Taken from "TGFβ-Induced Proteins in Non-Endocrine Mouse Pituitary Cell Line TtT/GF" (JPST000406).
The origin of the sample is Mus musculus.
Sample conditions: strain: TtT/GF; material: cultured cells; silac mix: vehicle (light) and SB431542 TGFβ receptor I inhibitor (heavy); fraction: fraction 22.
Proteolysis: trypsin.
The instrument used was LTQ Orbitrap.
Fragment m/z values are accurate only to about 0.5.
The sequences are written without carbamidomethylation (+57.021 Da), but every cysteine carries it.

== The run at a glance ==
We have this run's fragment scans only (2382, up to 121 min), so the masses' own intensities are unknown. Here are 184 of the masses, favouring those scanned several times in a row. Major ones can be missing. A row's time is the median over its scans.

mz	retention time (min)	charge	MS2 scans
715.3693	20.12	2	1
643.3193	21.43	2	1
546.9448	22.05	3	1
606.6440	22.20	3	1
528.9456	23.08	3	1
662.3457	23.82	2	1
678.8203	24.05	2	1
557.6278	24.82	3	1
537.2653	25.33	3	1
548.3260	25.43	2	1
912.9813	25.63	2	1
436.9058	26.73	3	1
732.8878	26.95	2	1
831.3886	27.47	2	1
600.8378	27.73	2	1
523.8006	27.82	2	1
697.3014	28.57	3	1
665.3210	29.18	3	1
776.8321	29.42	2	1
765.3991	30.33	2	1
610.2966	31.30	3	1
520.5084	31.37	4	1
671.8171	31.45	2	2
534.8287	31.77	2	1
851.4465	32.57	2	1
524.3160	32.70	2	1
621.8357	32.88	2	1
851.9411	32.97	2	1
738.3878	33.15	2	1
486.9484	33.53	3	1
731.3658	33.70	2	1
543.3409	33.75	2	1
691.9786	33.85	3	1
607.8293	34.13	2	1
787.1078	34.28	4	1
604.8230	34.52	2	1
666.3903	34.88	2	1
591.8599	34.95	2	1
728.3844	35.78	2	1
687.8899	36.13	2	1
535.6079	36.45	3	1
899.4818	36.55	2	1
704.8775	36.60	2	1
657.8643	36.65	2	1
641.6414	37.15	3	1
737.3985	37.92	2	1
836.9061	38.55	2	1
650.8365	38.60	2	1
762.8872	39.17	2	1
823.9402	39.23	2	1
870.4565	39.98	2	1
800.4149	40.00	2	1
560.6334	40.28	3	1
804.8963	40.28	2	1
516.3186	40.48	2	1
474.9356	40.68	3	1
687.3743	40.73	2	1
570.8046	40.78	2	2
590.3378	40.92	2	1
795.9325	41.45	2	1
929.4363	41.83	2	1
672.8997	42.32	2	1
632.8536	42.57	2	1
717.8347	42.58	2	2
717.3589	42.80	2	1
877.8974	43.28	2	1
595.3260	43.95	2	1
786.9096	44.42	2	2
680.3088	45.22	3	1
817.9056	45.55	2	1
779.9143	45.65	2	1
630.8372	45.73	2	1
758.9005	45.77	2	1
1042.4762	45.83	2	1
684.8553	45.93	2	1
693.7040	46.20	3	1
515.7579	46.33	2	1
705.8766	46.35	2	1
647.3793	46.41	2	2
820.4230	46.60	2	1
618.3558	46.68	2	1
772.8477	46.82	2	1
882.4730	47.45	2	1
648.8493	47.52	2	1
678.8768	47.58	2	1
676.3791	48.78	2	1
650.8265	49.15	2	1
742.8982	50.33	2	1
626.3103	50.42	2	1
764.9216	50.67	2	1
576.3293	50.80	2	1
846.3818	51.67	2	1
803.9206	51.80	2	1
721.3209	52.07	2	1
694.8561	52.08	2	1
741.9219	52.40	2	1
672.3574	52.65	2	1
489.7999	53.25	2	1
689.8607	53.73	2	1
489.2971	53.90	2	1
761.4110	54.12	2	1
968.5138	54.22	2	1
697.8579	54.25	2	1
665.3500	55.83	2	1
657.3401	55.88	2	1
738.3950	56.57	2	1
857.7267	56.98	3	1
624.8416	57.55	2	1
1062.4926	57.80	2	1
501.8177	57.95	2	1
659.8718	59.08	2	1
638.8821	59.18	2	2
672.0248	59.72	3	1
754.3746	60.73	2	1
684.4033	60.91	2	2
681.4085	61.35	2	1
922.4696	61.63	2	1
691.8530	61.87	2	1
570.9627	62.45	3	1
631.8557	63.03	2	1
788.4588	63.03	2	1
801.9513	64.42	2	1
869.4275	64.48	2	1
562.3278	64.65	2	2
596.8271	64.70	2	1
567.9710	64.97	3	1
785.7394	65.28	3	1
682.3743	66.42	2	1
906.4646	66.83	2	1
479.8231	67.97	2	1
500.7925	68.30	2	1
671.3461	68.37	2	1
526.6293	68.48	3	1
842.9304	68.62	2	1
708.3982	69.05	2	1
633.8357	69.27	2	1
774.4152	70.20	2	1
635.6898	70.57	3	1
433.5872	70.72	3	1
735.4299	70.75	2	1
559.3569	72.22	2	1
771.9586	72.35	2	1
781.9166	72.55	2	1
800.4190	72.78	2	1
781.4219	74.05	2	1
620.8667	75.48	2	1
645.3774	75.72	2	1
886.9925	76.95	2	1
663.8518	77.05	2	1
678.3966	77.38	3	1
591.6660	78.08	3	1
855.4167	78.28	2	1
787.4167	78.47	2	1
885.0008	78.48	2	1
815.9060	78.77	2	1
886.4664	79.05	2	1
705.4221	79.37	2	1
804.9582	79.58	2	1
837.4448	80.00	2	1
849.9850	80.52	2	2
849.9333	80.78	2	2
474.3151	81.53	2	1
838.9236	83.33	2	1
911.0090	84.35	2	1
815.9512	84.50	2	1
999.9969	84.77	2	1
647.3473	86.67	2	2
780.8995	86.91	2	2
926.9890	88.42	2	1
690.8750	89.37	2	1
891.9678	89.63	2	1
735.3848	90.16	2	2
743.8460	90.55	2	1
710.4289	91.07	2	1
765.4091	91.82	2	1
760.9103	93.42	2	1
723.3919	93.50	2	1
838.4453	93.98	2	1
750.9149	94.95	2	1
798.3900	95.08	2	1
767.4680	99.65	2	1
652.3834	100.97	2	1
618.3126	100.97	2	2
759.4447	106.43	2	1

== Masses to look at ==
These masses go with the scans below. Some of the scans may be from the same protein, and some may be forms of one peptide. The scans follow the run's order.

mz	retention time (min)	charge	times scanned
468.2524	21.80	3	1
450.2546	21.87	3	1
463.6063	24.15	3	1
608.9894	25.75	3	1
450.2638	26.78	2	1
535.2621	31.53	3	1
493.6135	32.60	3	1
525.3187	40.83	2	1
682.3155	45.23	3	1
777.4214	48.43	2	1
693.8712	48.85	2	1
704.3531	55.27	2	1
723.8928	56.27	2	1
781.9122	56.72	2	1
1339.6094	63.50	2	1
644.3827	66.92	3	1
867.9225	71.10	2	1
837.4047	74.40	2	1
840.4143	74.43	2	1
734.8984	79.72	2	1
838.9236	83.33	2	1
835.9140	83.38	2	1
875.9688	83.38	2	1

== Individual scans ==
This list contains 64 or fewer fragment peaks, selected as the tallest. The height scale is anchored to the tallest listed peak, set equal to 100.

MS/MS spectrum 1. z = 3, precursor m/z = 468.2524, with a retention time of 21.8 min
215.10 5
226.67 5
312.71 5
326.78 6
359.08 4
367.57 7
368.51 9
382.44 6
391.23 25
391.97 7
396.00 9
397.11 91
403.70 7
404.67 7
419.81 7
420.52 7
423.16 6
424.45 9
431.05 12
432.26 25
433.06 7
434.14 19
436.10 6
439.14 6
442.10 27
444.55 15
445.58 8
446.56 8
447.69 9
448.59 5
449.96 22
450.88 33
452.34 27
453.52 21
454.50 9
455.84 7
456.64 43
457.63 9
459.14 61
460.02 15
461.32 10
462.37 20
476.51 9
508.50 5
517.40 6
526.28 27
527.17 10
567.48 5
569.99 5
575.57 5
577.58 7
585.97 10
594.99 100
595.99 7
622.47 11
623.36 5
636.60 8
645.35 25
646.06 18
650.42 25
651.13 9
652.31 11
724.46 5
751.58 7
Best hit: IAEHLGDSQTLGR[Label:13C(6)] (possible)
Protein: 1-phosphatidylinositol 3-phosphate 5-kinase (Pikfyve, Q9Z1T6), if the peptide is right
Peak labels: 452.34: y4 | 462.37: prec-H2O(3+) | 476.51: b9(2+) | 645.35: y12(2+)

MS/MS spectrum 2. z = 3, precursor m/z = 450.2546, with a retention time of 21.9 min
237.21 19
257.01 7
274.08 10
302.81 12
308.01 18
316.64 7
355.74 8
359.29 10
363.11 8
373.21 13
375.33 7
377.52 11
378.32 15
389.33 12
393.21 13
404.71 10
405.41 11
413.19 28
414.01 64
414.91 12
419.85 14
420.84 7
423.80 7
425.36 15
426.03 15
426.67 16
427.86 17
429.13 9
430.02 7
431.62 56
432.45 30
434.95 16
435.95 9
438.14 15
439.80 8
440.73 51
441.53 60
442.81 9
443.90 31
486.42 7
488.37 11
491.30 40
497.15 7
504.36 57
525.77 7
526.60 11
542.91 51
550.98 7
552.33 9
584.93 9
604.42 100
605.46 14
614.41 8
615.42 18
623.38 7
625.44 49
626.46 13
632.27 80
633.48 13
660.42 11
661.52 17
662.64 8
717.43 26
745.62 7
Best hit: R[Label:13C(6)]AEQLLQDAHR[Label:13C(6)] (confident)
Protein: Laminin subunit beta-2 (Lamb2, Q61292)
Peak labels: 302.81: b5(2+) | 316.64: y5(2+) | 359.29: b6(2+) | 363.11: b3 | 373.21: y6(2+) | 389.33: y3 | 491.30: b4 | 504.36: y4 | 584.93: b10(2+) or y10-H2O(2+) | 604.42: b5 | 605.46: b5 iso1 | 632.27: y5 | 717.43: b6

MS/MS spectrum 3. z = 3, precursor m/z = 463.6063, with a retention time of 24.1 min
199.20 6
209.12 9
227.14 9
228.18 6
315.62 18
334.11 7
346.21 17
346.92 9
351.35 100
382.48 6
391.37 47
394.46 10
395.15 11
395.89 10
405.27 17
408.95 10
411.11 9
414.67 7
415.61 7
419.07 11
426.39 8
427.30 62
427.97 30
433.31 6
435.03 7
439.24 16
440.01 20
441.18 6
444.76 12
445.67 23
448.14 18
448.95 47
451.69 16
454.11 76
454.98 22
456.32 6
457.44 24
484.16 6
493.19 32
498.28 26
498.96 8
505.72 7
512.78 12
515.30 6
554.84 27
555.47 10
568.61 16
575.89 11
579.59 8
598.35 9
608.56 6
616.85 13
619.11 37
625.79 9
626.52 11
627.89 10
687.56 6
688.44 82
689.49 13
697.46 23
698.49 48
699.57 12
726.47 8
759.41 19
Best hit: R[Label:13C(6)]IEPADAHVLQK[Label:13C(6)] (confident)
Protein: N-alpha-acetyltransferase 50 (Naa50, Q6PGB6)
Peak labels: 351.35: y6(2+) | 394.46: y3 | 405.27: b3 | 408.95: y7(2+) | 448.95: b8(2+) | 493.19: y4 or y9(2+) | 498.28: b9(2+) | 554.84: b10(2+) | 619.11: b11(2+) | 688.44: b6 | 689.49: b6 iso1 | 759.41: b7

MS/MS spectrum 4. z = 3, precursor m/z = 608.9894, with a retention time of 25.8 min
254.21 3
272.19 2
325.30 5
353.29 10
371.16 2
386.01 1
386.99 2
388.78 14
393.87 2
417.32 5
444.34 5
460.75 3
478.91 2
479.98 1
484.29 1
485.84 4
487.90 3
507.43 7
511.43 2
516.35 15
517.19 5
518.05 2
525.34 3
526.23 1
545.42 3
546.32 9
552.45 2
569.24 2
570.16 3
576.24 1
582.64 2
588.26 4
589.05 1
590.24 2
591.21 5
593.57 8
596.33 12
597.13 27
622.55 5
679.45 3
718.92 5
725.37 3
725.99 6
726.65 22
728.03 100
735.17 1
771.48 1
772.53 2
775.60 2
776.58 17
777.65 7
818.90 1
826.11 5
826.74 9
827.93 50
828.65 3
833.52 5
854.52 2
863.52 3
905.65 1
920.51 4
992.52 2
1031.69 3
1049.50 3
Best hit: VATVPQHATSGPGPADVSK[Label:13C(6)] (confident)
Protein: Filamin-A (Flna, Q8BTM8)
Peak labels: 353.29: b4-H2O | 388.78: y8(2+) | 417.32: y9(2+) | 460.75: y10(2+) | 507.43: y5-H2O | 516.35: b11-H2O(2+) | 593.57: b13-H2O(2+) | 596.33: b6 | 622.55: y6 | 728.03: y15(2+) | 776.58: y8 | 827.93: y17(2+) | 833.52: y9 | 863.52: y18(2+) | 920.51: y10 | 1031.69: b11-H2O | 1049.50: b11

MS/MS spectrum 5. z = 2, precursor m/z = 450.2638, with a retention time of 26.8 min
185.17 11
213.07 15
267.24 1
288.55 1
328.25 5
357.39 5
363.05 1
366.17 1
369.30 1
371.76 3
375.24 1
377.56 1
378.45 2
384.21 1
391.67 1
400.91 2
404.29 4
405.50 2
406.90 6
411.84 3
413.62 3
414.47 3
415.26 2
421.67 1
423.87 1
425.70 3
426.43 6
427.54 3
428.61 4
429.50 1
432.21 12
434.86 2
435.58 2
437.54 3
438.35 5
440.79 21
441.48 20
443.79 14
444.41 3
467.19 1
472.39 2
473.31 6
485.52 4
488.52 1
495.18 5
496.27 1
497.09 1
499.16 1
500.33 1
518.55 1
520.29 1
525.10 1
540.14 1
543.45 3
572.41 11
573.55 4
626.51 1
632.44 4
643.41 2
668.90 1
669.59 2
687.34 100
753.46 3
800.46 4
Best hit: VLDSGAPIK (confident)
Protein: ATP synthase F(1) complex catalytic subunit beta, mitochondrial (Atp5f1b, P56480)
Peak labels: 185.17: a2 | 213.07: b2 | 328.25: b3 | 357.39: y3 | 400.91: y8(2+) | 441.48: prec-H2O(2+) | 543.45: b6 | 572.41: y6 | 573.55: y6 iso1 | 687.34: y7 | 753.46: b8 | 800.46: y8

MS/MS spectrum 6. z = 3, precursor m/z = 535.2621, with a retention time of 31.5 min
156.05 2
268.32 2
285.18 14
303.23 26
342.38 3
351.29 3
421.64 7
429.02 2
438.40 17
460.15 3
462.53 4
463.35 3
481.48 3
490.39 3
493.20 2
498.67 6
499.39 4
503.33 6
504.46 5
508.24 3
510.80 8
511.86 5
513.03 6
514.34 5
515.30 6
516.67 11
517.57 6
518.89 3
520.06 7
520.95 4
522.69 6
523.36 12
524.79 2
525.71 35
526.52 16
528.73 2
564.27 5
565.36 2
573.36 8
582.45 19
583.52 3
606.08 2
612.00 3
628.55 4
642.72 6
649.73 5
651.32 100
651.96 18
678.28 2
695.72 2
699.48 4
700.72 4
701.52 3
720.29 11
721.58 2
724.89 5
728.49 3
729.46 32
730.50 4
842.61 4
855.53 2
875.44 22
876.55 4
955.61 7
Best hit: R[Label:13C(6)]TGCTFPEK[Label:13C(6)]PDFH (confident)
Protein: Adenosine kinase (Adk, P55264)
Peak labels: 156.05: y1 | 285.18: y2-H2O | 303.23: y2 | 438.40: y7(2+) | 515.30: y4 | 582.45: b5 | 583.52: b5 iso1 | 651.32: b11(2+) | 721.58: y12(2+) | 729.46: b6 | 730.50: b6 iso1 | 875.44: y7 | 876.55: y7 iso1 | 955.61: b8

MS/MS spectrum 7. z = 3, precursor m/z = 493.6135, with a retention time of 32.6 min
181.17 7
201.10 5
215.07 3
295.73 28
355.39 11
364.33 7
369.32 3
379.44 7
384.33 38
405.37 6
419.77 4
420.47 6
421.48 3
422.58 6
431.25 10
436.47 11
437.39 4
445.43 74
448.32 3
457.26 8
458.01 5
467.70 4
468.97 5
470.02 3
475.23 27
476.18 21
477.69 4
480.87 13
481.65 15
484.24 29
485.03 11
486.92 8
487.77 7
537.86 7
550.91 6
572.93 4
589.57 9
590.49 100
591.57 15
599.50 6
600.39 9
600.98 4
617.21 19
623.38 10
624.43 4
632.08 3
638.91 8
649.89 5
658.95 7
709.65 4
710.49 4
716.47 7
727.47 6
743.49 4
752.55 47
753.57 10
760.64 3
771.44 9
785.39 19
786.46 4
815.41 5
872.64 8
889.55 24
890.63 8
Best hit: R[Label:13C(6)]LEAFEHPNVVR[Label:13C(6)] (confident)
Protein: Cyclin-dependent kinase 4 (Cdk4, P30285)
Peak labels: 181.17: y1 | 295.73: y5(2+) | 364.33: y6(2+) | 379.44: y3 | 405.37: b3 | 436.47: b7-H2O(2+) | 445.43: b7(2+) | 537.86: y9(2+) | 550.91: b9(2+) | 590.49: y5 | 591.57: y5 iso1 | 600.39: b10(2+) | 623.38: b5 | 624.43: b5 iso1 | 658.95: y11(2+) | 727.47: y6 | 752.55: b6 | 753.57: b6 iso1 | 889.55: b7 | 890.63: b7 iso1

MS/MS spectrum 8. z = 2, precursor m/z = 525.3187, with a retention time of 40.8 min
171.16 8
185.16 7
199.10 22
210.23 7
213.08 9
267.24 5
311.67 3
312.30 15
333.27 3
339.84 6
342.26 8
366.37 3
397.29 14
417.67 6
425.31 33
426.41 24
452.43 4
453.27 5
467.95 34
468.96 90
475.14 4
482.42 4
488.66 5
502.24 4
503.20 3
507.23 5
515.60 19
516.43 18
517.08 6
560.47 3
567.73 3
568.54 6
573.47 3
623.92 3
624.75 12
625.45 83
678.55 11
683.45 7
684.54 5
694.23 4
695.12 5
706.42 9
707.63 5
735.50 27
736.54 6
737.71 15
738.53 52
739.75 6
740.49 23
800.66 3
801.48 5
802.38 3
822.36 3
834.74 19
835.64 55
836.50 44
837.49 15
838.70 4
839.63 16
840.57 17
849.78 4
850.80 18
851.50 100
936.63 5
Best hit: VVLIGDSGVGK[Label:13C(6)] (confident)
Protein: Ras-related protein Rab-11B (Rab11b, P46638) (or a close relative)
Peak labels: 171.16: a2 | 199.10: b2 | 210.23: y2 | 312.30: b3 | 366.37: y4 | 397.29: a4 | 425.31: b4 | 453.27: y5 | 482.42: b5 | 625.45: y7 | 738.53: y8 | 840.57: b9 | 851.50: y9

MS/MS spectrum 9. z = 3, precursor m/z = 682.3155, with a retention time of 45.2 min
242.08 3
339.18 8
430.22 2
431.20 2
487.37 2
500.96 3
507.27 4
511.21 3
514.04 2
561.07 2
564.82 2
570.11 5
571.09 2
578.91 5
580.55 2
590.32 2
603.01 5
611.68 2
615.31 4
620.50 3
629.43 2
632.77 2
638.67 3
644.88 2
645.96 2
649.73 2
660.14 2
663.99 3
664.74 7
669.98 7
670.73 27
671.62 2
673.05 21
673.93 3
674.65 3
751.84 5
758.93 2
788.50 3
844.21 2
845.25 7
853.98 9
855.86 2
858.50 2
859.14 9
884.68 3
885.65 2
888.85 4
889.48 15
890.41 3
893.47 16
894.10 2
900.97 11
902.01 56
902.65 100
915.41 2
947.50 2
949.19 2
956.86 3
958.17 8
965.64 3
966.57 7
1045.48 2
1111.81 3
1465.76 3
Best hit: IQSTLHCCGVTNYGDWK[Label:13C(6)] (confident)
Protein: Tetraspanin-6 (Tspan6, O70401)
Peak labels: 242.08: b2 | 339.18: y2 | 430.22: b4 | 500.96: b8(2+) | 511.21: y4 | 578.91: b10(2+) | 751.84: y12(2+) | 788.50: y6 | 853.98: b15(2+) | 859.14: y14(2+) | 889.48: y7 | 890.41: y7 iso1 | 893.47: y15-H2O(2+) | 902.65: y15(2+) | 966.57: y16(2+) | 1045.48: y9

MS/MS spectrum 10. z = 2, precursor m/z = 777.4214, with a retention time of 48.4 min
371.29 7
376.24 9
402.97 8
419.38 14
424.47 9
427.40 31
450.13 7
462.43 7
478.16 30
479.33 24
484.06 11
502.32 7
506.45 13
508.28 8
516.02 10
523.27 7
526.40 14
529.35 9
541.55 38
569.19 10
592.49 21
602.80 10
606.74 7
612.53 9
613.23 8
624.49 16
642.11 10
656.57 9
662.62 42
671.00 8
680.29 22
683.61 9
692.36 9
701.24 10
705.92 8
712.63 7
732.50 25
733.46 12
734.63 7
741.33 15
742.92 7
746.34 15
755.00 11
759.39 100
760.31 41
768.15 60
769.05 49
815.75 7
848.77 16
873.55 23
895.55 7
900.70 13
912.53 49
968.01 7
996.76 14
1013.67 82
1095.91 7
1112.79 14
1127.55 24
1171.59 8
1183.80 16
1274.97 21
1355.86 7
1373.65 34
Best hit: EIQAVTGNSQVFVR[Label:13C(6)] (confident)
Protein: Retinol dehydrogenase 11 (Rdh11, Q9QYF1)
Peak labels: 371.29: b3 | 424.47: b4-H2O | 427.40: y3 | 508.28: y4-H2O | 523.27: b5-H2O | 526.40: y4 | 541.55: b5 | 592.49: y11(2+) | 624.49: b6-H2O | 656.57: y12(2+) | 741.33: y6 | 768.15: prec-H2O(2+) | 895.55: y8-NH3 | 900.70: b9 | 912.53: y8 | 1013.67: y9 | 1112.79: y10 | 1127.55: b11 | 1183.80: y11 | 1355.86: b13-H2O | 1373.65: b13

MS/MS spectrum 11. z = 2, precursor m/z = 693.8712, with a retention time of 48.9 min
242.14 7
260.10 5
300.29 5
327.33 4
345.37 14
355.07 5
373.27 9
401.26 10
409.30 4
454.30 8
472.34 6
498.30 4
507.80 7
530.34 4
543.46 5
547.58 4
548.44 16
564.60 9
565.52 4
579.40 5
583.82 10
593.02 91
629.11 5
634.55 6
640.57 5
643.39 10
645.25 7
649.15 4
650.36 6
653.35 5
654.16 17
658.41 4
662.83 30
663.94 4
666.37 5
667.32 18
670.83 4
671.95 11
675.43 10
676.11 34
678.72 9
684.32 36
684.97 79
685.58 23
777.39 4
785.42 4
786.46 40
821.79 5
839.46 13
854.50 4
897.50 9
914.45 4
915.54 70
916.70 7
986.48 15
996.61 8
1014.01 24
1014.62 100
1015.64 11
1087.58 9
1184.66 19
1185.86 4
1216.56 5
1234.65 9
Best hit: TTGIVETHFTFK[Label:13C(6)] (confident)
Protein: Guanine nucleotide-binding protein G(i) subunit alpha-2 (Gnai2, P08752) (or a close relative)
Peak labels: 242.14: b3-H2O | 260.10: b3 | 300.29: y2 | 345.37: a4 | 373.27: b4 | 401.26: y3 | 454.30: b5-H2O | 472.34: b5 | 507.80: y8(2+) | 530.34: y4-H2O | 548.44: y4 | 564.60: y9(2+) | 583.82: y10-H2O(2+) | 593.02: y10(2+) | 643.39: y11(2+) | 667.32: y5-H2O | 684.97: prec-H2O(2+) | 786.46: y6 | 839.46: b8 | 897.50: y7-H2O | 915.54: y7 | 916.70: y7 iso1 | 986.48: b9 | 996.61: y8-H2O | 1014.62: y8 | 1015.64: y8 iso1 | 1087.58: b10 | 1184.66: y10 | 1216.56: b11-H2O | 1234.65: b11

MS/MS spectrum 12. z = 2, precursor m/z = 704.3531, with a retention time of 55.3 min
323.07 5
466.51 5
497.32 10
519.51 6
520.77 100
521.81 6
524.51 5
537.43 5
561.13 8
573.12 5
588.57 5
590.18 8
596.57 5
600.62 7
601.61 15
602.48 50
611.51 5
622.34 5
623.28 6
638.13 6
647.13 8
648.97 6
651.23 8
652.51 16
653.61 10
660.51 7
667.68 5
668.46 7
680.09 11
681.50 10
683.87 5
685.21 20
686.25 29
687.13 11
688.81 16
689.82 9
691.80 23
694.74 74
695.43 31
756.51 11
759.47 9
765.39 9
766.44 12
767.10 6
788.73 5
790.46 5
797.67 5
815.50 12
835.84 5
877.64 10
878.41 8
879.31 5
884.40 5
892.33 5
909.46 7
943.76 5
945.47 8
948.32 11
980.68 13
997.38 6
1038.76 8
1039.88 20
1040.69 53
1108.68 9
Best hit: GFYPQYGALETR[Label:13C(6)] (confident)
Protein: KN motif and ankyrin repeat domain-containing protein 2 (Kank2, Q8BX02)
Peak labels: 520.77: y9(2+) | 524.51: y4 | 602.48: y10(2+) | 652.51: y6 | 695.43: prec-H2O(2+) | 756.51: b6 | 797.67: y7-H2O | 815.50: y7 | 884.40: b8 | 943.76: y8 | 980.68: b9-NH3 | 1040.69: y9 | 1108.68: b10-H2O

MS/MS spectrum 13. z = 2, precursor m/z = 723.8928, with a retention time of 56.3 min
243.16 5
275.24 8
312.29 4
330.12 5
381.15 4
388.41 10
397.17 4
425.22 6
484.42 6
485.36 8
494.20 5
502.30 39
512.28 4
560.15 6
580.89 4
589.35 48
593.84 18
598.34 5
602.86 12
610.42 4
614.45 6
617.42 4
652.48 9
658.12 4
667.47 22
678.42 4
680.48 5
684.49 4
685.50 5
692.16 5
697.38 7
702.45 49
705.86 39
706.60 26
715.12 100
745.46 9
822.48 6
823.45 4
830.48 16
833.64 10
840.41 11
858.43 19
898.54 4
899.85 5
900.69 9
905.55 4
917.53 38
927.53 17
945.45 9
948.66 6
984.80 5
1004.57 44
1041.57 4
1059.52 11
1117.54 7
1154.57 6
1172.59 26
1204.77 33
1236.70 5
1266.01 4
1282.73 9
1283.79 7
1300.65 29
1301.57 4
Best hit: IESLSSQLSNLQK (confident)
Protein: Lamin-B1 (Lmnb1, P14733)
Peak labels: 243.16: b2 | 275.24: y2 | 312.29: b3-H2O | 330.12: b3 | 388.41: y3 | 425.22: b4-H2O | 485.36: y4-NH3 | 502.30: y4 | 512.28: b5-H2O | 589.35: y5 | 593.84: y11-H2O(2+) | 602.86: y11(2+) | 617.42: b6 | 667.47: y12(2+) | 684.49: y6-H2O | 702.45: y6 | 715.12: prec-H2O(2+) | 745.46: b7 | 830.48: y7 | 840.41: b8-H2O | 858.43: b8 | 917.53: y8 | 927.53: b9-H2O | 945.45: b9 | 1004.57: y9 | 1041.57: b10-H2O | 1059.52: b10 | 1117.54: y10 | 1154.57: b11-H2O | 1172.59: b11 | 1204.77: y11 | 1282.73: b12-H2O | 1300.65: b12 | 1301.57: b12 iso1

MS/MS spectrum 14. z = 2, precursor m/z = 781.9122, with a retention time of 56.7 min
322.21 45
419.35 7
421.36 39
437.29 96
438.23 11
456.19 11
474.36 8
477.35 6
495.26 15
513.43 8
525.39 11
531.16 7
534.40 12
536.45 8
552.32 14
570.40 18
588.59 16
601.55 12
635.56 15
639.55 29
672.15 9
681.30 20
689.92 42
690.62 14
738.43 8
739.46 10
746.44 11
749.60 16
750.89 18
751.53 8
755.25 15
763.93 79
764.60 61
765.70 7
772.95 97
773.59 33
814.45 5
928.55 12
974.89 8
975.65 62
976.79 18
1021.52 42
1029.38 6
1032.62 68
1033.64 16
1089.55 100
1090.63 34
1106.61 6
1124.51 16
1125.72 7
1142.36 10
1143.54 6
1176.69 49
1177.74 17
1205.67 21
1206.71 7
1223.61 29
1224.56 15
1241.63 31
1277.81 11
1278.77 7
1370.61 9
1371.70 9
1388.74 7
Best hit: ALTTSGGPENTLVFR (confident)
Protein: KN motif and ankyrin repeat domain-containing protein 2 (Kank2, Q8BX02)
Peak labels: 322.21: y2 | 421.36: y3 | 474.36: b5 | 513.43: b6-H2O | 534.40: y4 | 570.40: b7-H2O | 635.56: y5 | 639.55: y12(2+) | 689.92: y13(2+) | 746.44: y14(2+) | 749.60: y6 | 772.95: prec-H2O(2+) | 814.45: b9 | 928.55: b10 | 975.65: y8 | 976.79: y8 iso1 | 1032.62: y9 | 1033.64: y9 iso1 | 1089.55: y10 | 1090.63: y10 iso1 | 1176.69: y11 | 1177.74: y11 iso1 | 1223.61: b13-H2O | 1224.56: b13-H2O iso1 | 1241.63: b13 | 1277.81: y12 | 1278.77: y12 iso1 | 1388.74: b14

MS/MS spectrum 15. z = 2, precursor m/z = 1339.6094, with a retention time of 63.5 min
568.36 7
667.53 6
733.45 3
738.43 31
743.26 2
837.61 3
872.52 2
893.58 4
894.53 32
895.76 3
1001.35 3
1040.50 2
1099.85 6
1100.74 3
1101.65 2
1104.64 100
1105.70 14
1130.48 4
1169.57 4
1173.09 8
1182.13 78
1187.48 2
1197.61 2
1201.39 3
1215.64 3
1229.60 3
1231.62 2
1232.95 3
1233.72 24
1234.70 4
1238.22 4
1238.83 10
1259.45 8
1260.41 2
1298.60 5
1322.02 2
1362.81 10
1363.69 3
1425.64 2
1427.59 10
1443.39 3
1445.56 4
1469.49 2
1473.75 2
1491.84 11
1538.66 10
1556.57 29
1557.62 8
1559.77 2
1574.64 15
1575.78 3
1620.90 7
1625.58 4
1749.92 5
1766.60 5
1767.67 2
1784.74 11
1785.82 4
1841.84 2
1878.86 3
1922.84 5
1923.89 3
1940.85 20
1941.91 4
Best hit: TTIPEEEEEEEEEPIGVAVEEER[Label:13C(6)] (confident)
Protein: Lamin-B1 (Lmnb1, P14733)
Peak labels: 568.36: y4 | 667.53: y5 | 738.43: y6 | 837.61: y7 | 894.53: y8 | 1040.50: b9-H2O | 1104.64: y10 | 1105.70: y10 iso1 | 1169.57: b10-H2O | 1173.09: y20-H2O(2+) | 1182.13: y20(2+) | 1187.48: b10 | 1215.64: y11-H2O | 1233.72: y11 | 1234.70: y11 iso1 | 1238.83: y21(2+) | 1298.60: b11-H2O | 1362.81: y12 | 1363.69: y12 iso1 | 1427.59: b12-H2O | 1445.56: b12 | 1473.75: y13-H2O | 1491.84: y13 | 1556.57: b13-H2O | 1557.62: b13-H2O iso1 | 1574.64: b13 | 1575.78: b13 iso1 | 1620.90: y14 | 1749.92: y15 | 1784.74: b15 | 1785.82: b15 iso1 | 1841.84: b16 | 1878.86: y16 | 1922.84: b17-H2O | 1923.89: b17-H2O iso1 | 1940.85: b17 | 1941.91: b17 iso1

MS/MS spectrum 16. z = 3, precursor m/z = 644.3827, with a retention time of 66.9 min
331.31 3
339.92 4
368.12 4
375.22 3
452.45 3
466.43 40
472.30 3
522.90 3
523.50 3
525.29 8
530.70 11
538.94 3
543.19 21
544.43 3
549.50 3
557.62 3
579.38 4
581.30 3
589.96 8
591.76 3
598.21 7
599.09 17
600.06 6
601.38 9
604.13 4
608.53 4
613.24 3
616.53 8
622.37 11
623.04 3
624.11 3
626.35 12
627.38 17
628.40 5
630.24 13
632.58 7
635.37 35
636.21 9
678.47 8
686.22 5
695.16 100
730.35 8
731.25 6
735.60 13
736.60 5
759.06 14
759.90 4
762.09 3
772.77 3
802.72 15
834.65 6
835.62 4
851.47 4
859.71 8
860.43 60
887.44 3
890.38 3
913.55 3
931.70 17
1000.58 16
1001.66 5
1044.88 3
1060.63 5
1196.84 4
Best hit: VLDSGAPIK[Label:13C(6)]IPVGPETLGR[Label:13C(6)] (confident)
Protein: ATP synthase F(1) complex catalytic subunit beta, mitochondrial (Atp5f1b, P56480)
Peak labels: 452.45: y4 | 466.43: y9(2+) | 472.30: b5 | 522.90: y10(2+) | 525.29: b6-H2O | 543.19: b6 | 549.50: b11(2+) | 599.09: b12(2+) | 622.37: b7-H2O | 627.38: b13(2+) | 678.47: y6 | 695.16: y13(2+) | 730.35: y14(2+) | 735.60: y7 | 736.60: y7 iso1 | 759.06: y15(2+) | 802.72: y16(2+) | 834.65: y8 | 860.43: y17(2+) | 931.70: y9 | 1000.58: b10 | 1001.66: b10 iso1 | 1044.88: y10 | 1196.84: b12

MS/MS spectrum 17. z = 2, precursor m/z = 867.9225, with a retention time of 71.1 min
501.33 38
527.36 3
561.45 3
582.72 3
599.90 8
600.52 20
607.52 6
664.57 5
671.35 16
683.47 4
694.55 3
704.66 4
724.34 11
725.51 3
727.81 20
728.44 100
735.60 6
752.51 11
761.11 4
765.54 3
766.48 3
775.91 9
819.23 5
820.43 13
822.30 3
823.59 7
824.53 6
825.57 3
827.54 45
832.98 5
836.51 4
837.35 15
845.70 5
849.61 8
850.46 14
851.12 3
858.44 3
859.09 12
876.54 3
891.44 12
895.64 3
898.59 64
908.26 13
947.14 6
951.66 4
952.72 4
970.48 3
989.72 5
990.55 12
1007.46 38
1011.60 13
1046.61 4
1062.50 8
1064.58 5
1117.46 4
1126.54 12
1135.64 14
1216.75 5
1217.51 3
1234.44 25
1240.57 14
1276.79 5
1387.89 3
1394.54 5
Best hit: LAYFNDIAVGAVCCR[Label:13C(6)] (confident)
Protein: N-alpha-acetyltransferase 50 (Naa50, Q6PGB6)
Peak labels: 501.33: y3 | 600.52: y4 | 671.35: y5 | 694.55: y12(2+) | 724.34: b6 | 725.51: b6 iso1 | 728.44: y6 | 775.91: y13(2+) | 820.43: b7-NH3 | 827.54: y7 | 837.35: b7 | 859.09: prec-H2O(2+) | 891.44: b8-NH3 | 898.59: y8 | 908.26: b8 | 990.55: b9-NH3 | 1007.46: b9 | 1011.60: y9 | 1046.61: b10-H2O | 1064.58: b10 | 1117.46: b11-H2O | 1126.54: y10 | 1135.64: b11 | 1216.75: b12-H2O | 1234.44: b12 | 1240.57: y11 | 1394.54: b13

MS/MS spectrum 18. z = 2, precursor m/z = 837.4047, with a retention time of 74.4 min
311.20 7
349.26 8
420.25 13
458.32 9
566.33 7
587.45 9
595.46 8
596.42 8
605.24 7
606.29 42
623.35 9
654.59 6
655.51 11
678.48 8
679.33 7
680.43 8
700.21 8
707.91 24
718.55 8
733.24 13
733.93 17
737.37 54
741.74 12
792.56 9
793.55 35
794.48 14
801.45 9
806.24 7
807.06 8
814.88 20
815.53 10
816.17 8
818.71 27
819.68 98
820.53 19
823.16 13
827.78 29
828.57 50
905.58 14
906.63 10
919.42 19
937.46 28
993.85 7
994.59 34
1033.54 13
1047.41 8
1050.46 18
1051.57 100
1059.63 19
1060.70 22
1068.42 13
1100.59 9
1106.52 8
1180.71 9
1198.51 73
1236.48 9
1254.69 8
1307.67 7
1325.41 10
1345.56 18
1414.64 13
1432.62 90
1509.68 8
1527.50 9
Best hit: LQSFFGGTVMGEAAMK (confident)
Protein: Integrin alpha-3 (Itga3, Q62470)
Peak labels: 311.20: b3-H2O | 349.26: y3 | 420.25: y4 | 458.32: b4-H2O | 605.24: b5-H2O | 606.29: y6 | 623.35: b5 | 680.43: b6 | 737.37: y7 or b7 | 828.57: prec-H2O(2+) | 919.42: b9-H2O or y9-H2O | 937.46: y9 or b9 | 994.59: y10 | 1033.54: y11-H2O | 1050.46: b10-H2O | 1051.57: y11 | 1068.42: b10 | 1198.51: y12 | 1236.48: b12-H2O | 1254.69: b12 | 1307.67: b13-H2O | 1345.56: y13 | 1414.64: y14-H2O | 1432.62: y14 | 1509.68: b15-H2O

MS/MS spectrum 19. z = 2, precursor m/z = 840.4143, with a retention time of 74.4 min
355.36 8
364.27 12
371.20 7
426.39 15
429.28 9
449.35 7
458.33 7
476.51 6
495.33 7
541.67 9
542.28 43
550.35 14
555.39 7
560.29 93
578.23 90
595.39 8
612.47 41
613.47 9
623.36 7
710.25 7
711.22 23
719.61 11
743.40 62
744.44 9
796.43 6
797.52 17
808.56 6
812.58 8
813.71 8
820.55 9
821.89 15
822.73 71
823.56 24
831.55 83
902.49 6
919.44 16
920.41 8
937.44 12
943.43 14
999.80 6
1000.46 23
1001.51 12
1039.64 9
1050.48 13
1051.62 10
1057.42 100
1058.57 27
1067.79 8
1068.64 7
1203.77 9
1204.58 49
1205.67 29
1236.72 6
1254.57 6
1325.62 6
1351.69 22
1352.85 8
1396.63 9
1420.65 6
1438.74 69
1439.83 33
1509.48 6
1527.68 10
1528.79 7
Compared with scan 18, this peptide measures about 6.02 Da heavier. Recurring here: that scan's b5 and b12. Shifted by that mass: scan 18's y3 to 355.36, y4 to 426.39, y6 to 612.47, y10 to 1000.46, y11 to 1057.42.
Best hit: LQSFFGGTVMGEAAMK[Label:13C(6)] (confident)
Protein: Integrin alpha-3 (Itga3, Q62470)
Peak labels: 355.36: y3 | 426.39: y4 | 458.33: b4-H2O | 476.51: b4 | 555.39: y5 | 612.47: y6 | 613.47: y6 iso1 | 623.36: b5 | 743.40: y7 | 744.44: y7 iso1 | 820.55: b8-H2O | 831.55: prec-H2O(2+) | 919.44: b9-H2O | 920.41: b9-H2O iso1 | 937.44: b9 | 943.43: y9 | 1000.46: y10 | 1001.51: y10 iso1 | 1039.64: y11-H2O | 1050.48: b10-H2O | 1057.42: y11 | 1058.57: y11 iso1 | 1204.58: y12 | 1205.67: y12 iso1 | 1236.72: b12-H2O | 1254.57: b12 | 1325.62: b13 | 1351.69: y13 | 1352.85: y13 iso1 | 1396.63: b14 | 1420.65: y14-H2O | 1438.74: y14 | 1439.83: y14 iso1 | 1527.68: b15 | 1528.79: b15 iso1

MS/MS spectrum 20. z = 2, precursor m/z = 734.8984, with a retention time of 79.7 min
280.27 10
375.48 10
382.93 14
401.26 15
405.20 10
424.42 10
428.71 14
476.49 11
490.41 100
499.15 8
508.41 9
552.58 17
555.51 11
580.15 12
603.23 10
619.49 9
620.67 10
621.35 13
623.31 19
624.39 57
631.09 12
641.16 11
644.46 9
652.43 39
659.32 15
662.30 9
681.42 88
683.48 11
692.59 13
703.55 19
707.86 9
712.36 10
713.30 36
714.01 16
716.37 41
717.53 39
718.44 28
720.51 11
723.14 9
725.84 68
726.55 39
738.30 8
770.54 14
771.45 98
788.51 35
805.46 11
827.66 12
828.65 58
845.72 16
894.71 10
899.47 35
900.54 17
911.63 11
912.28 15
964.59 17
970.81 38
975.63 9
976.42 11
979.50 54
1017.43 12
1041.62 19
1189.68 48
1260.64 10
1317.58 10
Best hit: EANLAAAFGK[Label:13C(6)]PINF (confident)
Protein: Dihydrolipoyl dehydrogenase, mitochondrial (Dld, O08749)
Peak labels: 280.27: y2 | 490.41: y4 | 499.15: b5 | 623.31: b7-H2O | 624.39: y5 | 641.16: b7 | 652.43: b13(2+) | 681.42: y6 | 725.84: prec-H2O(2+) | 770.54: b8-H2O | 788.51: b8 | 828.65: y7 | 899.47: y8 | 900.54: y8 iso1 | 970.81: y9 | 979.50: b10 | 1041.62: y10 | 1189.68: b12

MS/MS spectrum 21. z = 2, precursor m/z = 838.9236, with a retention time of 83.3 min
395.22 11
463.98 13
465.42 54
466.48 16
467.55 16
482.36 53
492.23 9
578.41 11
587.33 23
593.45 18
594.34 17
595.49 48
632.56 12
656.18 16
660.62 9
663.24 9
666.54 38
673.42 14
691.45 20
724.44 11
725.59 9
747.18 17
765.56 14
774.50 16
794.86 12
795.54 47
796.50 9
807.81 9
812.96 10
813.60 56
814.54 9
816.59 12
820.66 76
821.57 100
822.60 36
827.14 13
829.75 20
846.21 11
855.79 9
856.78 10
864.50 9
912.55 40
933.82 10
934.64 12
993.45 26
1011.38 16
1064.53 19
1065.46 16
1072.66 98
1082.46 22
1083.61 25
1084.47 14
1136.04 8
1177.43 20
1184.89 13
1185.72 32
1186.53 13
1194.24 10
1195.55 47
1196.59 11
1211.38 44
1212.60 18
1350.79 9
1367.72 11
Best hit: TGEGFLCVFAINNTK[Label:13C(6)] (confident)
Protein: GTPase KRas (Kras, P32883) (or a close relative)
Peak labels: 482.36: y4 | 492.23: b5 | 578.41: y5-NH3 | 587.33: b6-H2O | 593.45: y10(2+) | 595.49: y5 | 666.54: y6 | 765.56: b7 | 813.60: y7 | 814.54: y7 iso1 | 864.50: b8 | 912.55: y8 | 993.45: b9-H2O | 1011.38: b9 | 1064.53: b10-H2O | 1065.46: b10-H2O iso1 | 1072.66: y9 | 1082.46: b10 | 1185.72: y10 | 1186.53: y10 iso1 | 1195.55: b11 | 1196.59: b11 iso1

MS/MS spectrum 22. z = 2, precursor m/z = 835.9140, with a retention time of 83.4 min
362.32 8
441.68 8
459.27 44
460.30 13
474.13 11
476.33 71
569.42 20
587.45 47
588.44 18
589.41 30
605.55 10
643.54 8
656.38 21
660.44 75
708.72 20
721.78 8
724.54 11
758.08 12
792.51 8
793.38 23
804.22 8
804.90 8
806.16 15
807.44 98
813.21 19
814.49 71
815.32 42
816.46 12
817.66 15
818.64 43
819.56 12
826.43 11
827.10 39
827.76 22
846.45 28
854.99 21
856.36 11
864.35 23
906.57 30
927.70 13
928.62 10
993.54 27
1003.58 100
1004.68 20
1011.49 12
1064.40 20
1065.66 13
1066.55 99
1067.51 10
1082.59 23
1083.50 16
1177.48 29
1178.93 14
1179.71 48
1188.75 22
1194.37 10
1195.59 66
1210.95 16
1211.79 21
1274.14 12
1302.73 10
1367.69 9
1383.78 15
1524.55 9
Relative to scan 21, this peptide measures about 6.02 Da lighter. The peaks in common include scan 21's b8, b9, b10 and b11. Moved by the same mass: that scan's y4 to 476.33, y5 to 589.41, y6 to 660.44, y7 to 807.44, y8 to 906.57.
Best hit: TGEGFLCVFAINNTK (confident)
Protein: GTPase KRas (Kras, P32883) (or a close relative)
Peak labels: 362.32: y3 | 459.27: y4-NH3 | 460.30: y4-NH3 iso1 | 476.33: y4 | 589.41: y5 | 660.44: y6 | 807.44: y7 | 827.10: prec-H2O(2+) | 846.45: b8-H2O | 864.35: b8 | 906.57: y8 | 993.54: b9-H2O | 1011.49: b9 | 1066.55: y9 | 1067.51: y9 iso1 | 1082.59: b10 | 1083.50: b10 iso1 | 1179.71: y10 | 1195.59: b11 | 1383.78: y12

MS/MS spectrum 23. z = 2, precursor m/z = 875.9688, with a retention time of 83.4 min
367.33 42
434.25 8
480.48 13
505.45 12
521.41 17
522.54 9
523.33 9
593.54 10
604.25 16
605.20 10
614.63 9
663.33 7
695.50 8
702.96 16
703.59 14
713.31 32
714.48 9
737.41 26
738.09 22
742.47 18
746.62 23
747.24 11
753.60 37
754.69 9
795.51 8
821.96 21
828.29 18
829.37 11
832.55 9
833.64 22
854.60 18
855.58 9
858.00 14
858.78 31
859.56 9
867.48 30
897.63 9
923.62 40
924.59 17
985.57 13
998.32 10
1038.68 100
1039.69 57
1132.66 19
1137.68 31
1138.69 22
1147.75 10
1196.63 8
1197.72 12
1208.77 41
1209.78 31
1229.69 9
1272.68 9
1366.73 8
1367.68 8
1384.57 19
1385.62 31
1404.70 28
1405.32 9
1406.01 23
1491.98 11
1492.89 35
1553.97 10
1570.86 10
Best hit: VCSPVAVDGLCLLSVR[Label:13C(6)] (confident)
Protein: Transmembrane glycoprotein NMB (Gpnmb, Q99P91)
Peak labels: 367.33: y3 | 480.48: y4 | 593.54: y5 | 695.50: b7-H2O | 702.96: y13(2+) | 713.31: b7 | 714.48: b7 iso1 | 746.62: y14(2+) | 753.60: y6 | 754.69: y6 iso1 | 828.29: b8 | 829.37: b8 iso1 | 923.62: y8 | 924.59: y8 iso1 | 1038.68: y9 | 1039.69: y9 iso1 | 1137.68: y10 | 1138.69: y10 iso1 | 1208.77: y11 | 1209.78: y11 iso1 | 1366.73: b13-H2O | 1384.57: b13 | 1404.70: y13 | 1491.98: y14 | 1570.86: b15

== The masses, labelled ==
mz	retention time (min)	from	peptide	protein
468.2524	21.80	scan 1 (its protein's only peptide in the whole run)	IAEHLGDSQTLGR[Label:13C(6)] (uncertain)	Pikfyve, if the peptide is right (rests on one peptide)
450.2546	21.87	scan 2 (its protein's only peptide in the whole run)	R[Label:13C(6)]AEQLLQDAHR[Label:13C(6)]	Lamb2 (rests on one peptide)
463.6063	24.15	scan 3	R[Label:13C(6)]IEPADAHVLQK[Label:13C(6)]	Naa50
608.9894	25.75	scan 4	VATVPQHATSGPGPADVSK[Label:13C(6)]	Flna
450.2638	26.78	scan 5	VLDSGAPIK	Atp5f1b
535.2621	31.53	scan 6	R[Label:13C(6)]TGCTFPEK[Label:13C(6)]PDFH	Adk
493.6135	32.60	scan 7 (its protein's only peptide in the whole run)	R[Label:13C(6)]LEAFEHPNVVR[Label:13C(6)]	Cdk4 (rests on one peptide)
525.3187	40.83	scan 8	VVLIGDSGVGK[Label:13C(6)]	Rab11b (or a close relative)
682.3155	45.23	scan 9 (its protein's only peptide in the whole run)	IQSTLHCCGVTNYGDWK[Label:13C(6)]	Tspan6 (rests on one peptide)
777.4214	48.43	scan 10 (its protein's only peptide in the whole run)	EIQAVTGNSQVFVR[Label:13C(6)]	Rdh11 (rests on one peptide)
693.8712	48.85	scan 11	TTGIVETHFTFK[Label:13C(6)]	Gnai2 (or a close relative)
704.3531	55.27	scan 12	GFYPQYGALETR[Label:13C(6)]	Kank2
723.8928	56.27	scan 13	IESLSSQLSNLQK	Lmnb1
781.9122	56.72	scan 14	ALTTSGGPENTLVFR	Kank2
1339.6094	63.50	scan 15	TTIPEEEEEEEEEPIGVAVEEER[Label:13C(6)]	Lmnb1
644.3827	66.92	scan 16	VLDSGAPIK[Label:13C(6)]IPVGPETLGR[Label:13C(6)]	Atp5f1b
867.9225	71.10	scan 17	LAYFNDIAVGAVCCR[Label:13C(6)]	Naa50
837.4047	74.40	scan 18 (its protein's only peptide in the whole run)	LQSFFGGTVMGEAAMK	Itga3 (rests on one peptide)
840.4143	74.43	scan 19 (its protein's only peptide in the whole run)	LQSFFGGTVMGEAAMK[Label:13C(6)]	Itga3 (rests on one peptide)
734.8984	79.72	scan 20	EANLAAAFGK[Label:13C(6)]PINF	Dld
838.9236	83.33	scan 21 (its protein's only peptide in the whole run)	TGEGFLCVFAINNTK[Label:13C(6)]	Kras (or a close relative) (rests on one peptide)
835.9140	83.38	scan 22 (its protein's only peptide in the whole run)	TGEGFLCVFAINNTK	Kras (or a close relative) (rests on one peptide)
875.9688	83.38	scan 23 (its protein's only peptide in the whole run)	VCSPVAVDGLCLLSVR[Label:13C(6)]	Gpnmb (rests on one peptide)

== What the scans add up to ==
- Scans 3 and 17: 2 peptides of N-alpha-acetyltransferase 50 (Naa50, Q6PGB6). These scans cover residues 48-62 and 141-152 of its 169 residues.
- Scans 5 and 16: 2 peptides of ATP synthase F(1) complex catalytic subunit beta, mitochondrial (Atp5f1b, P56480). These scans cover residues 125-143 of its 529 residues.
- Scans 12 and 14: 2 peptides of KN motif and ankyrin repeat domain-containing protein 2 (Kank2, Q8BX02). These scans cover residues 106-117 and 368-382 of its 843 residues.
- Scans 13 and 15: 2 peptides of Lamin-B1 (Lmnb1, P14733). These scans cover residues 301-313 and 549-571 of its 588 residues.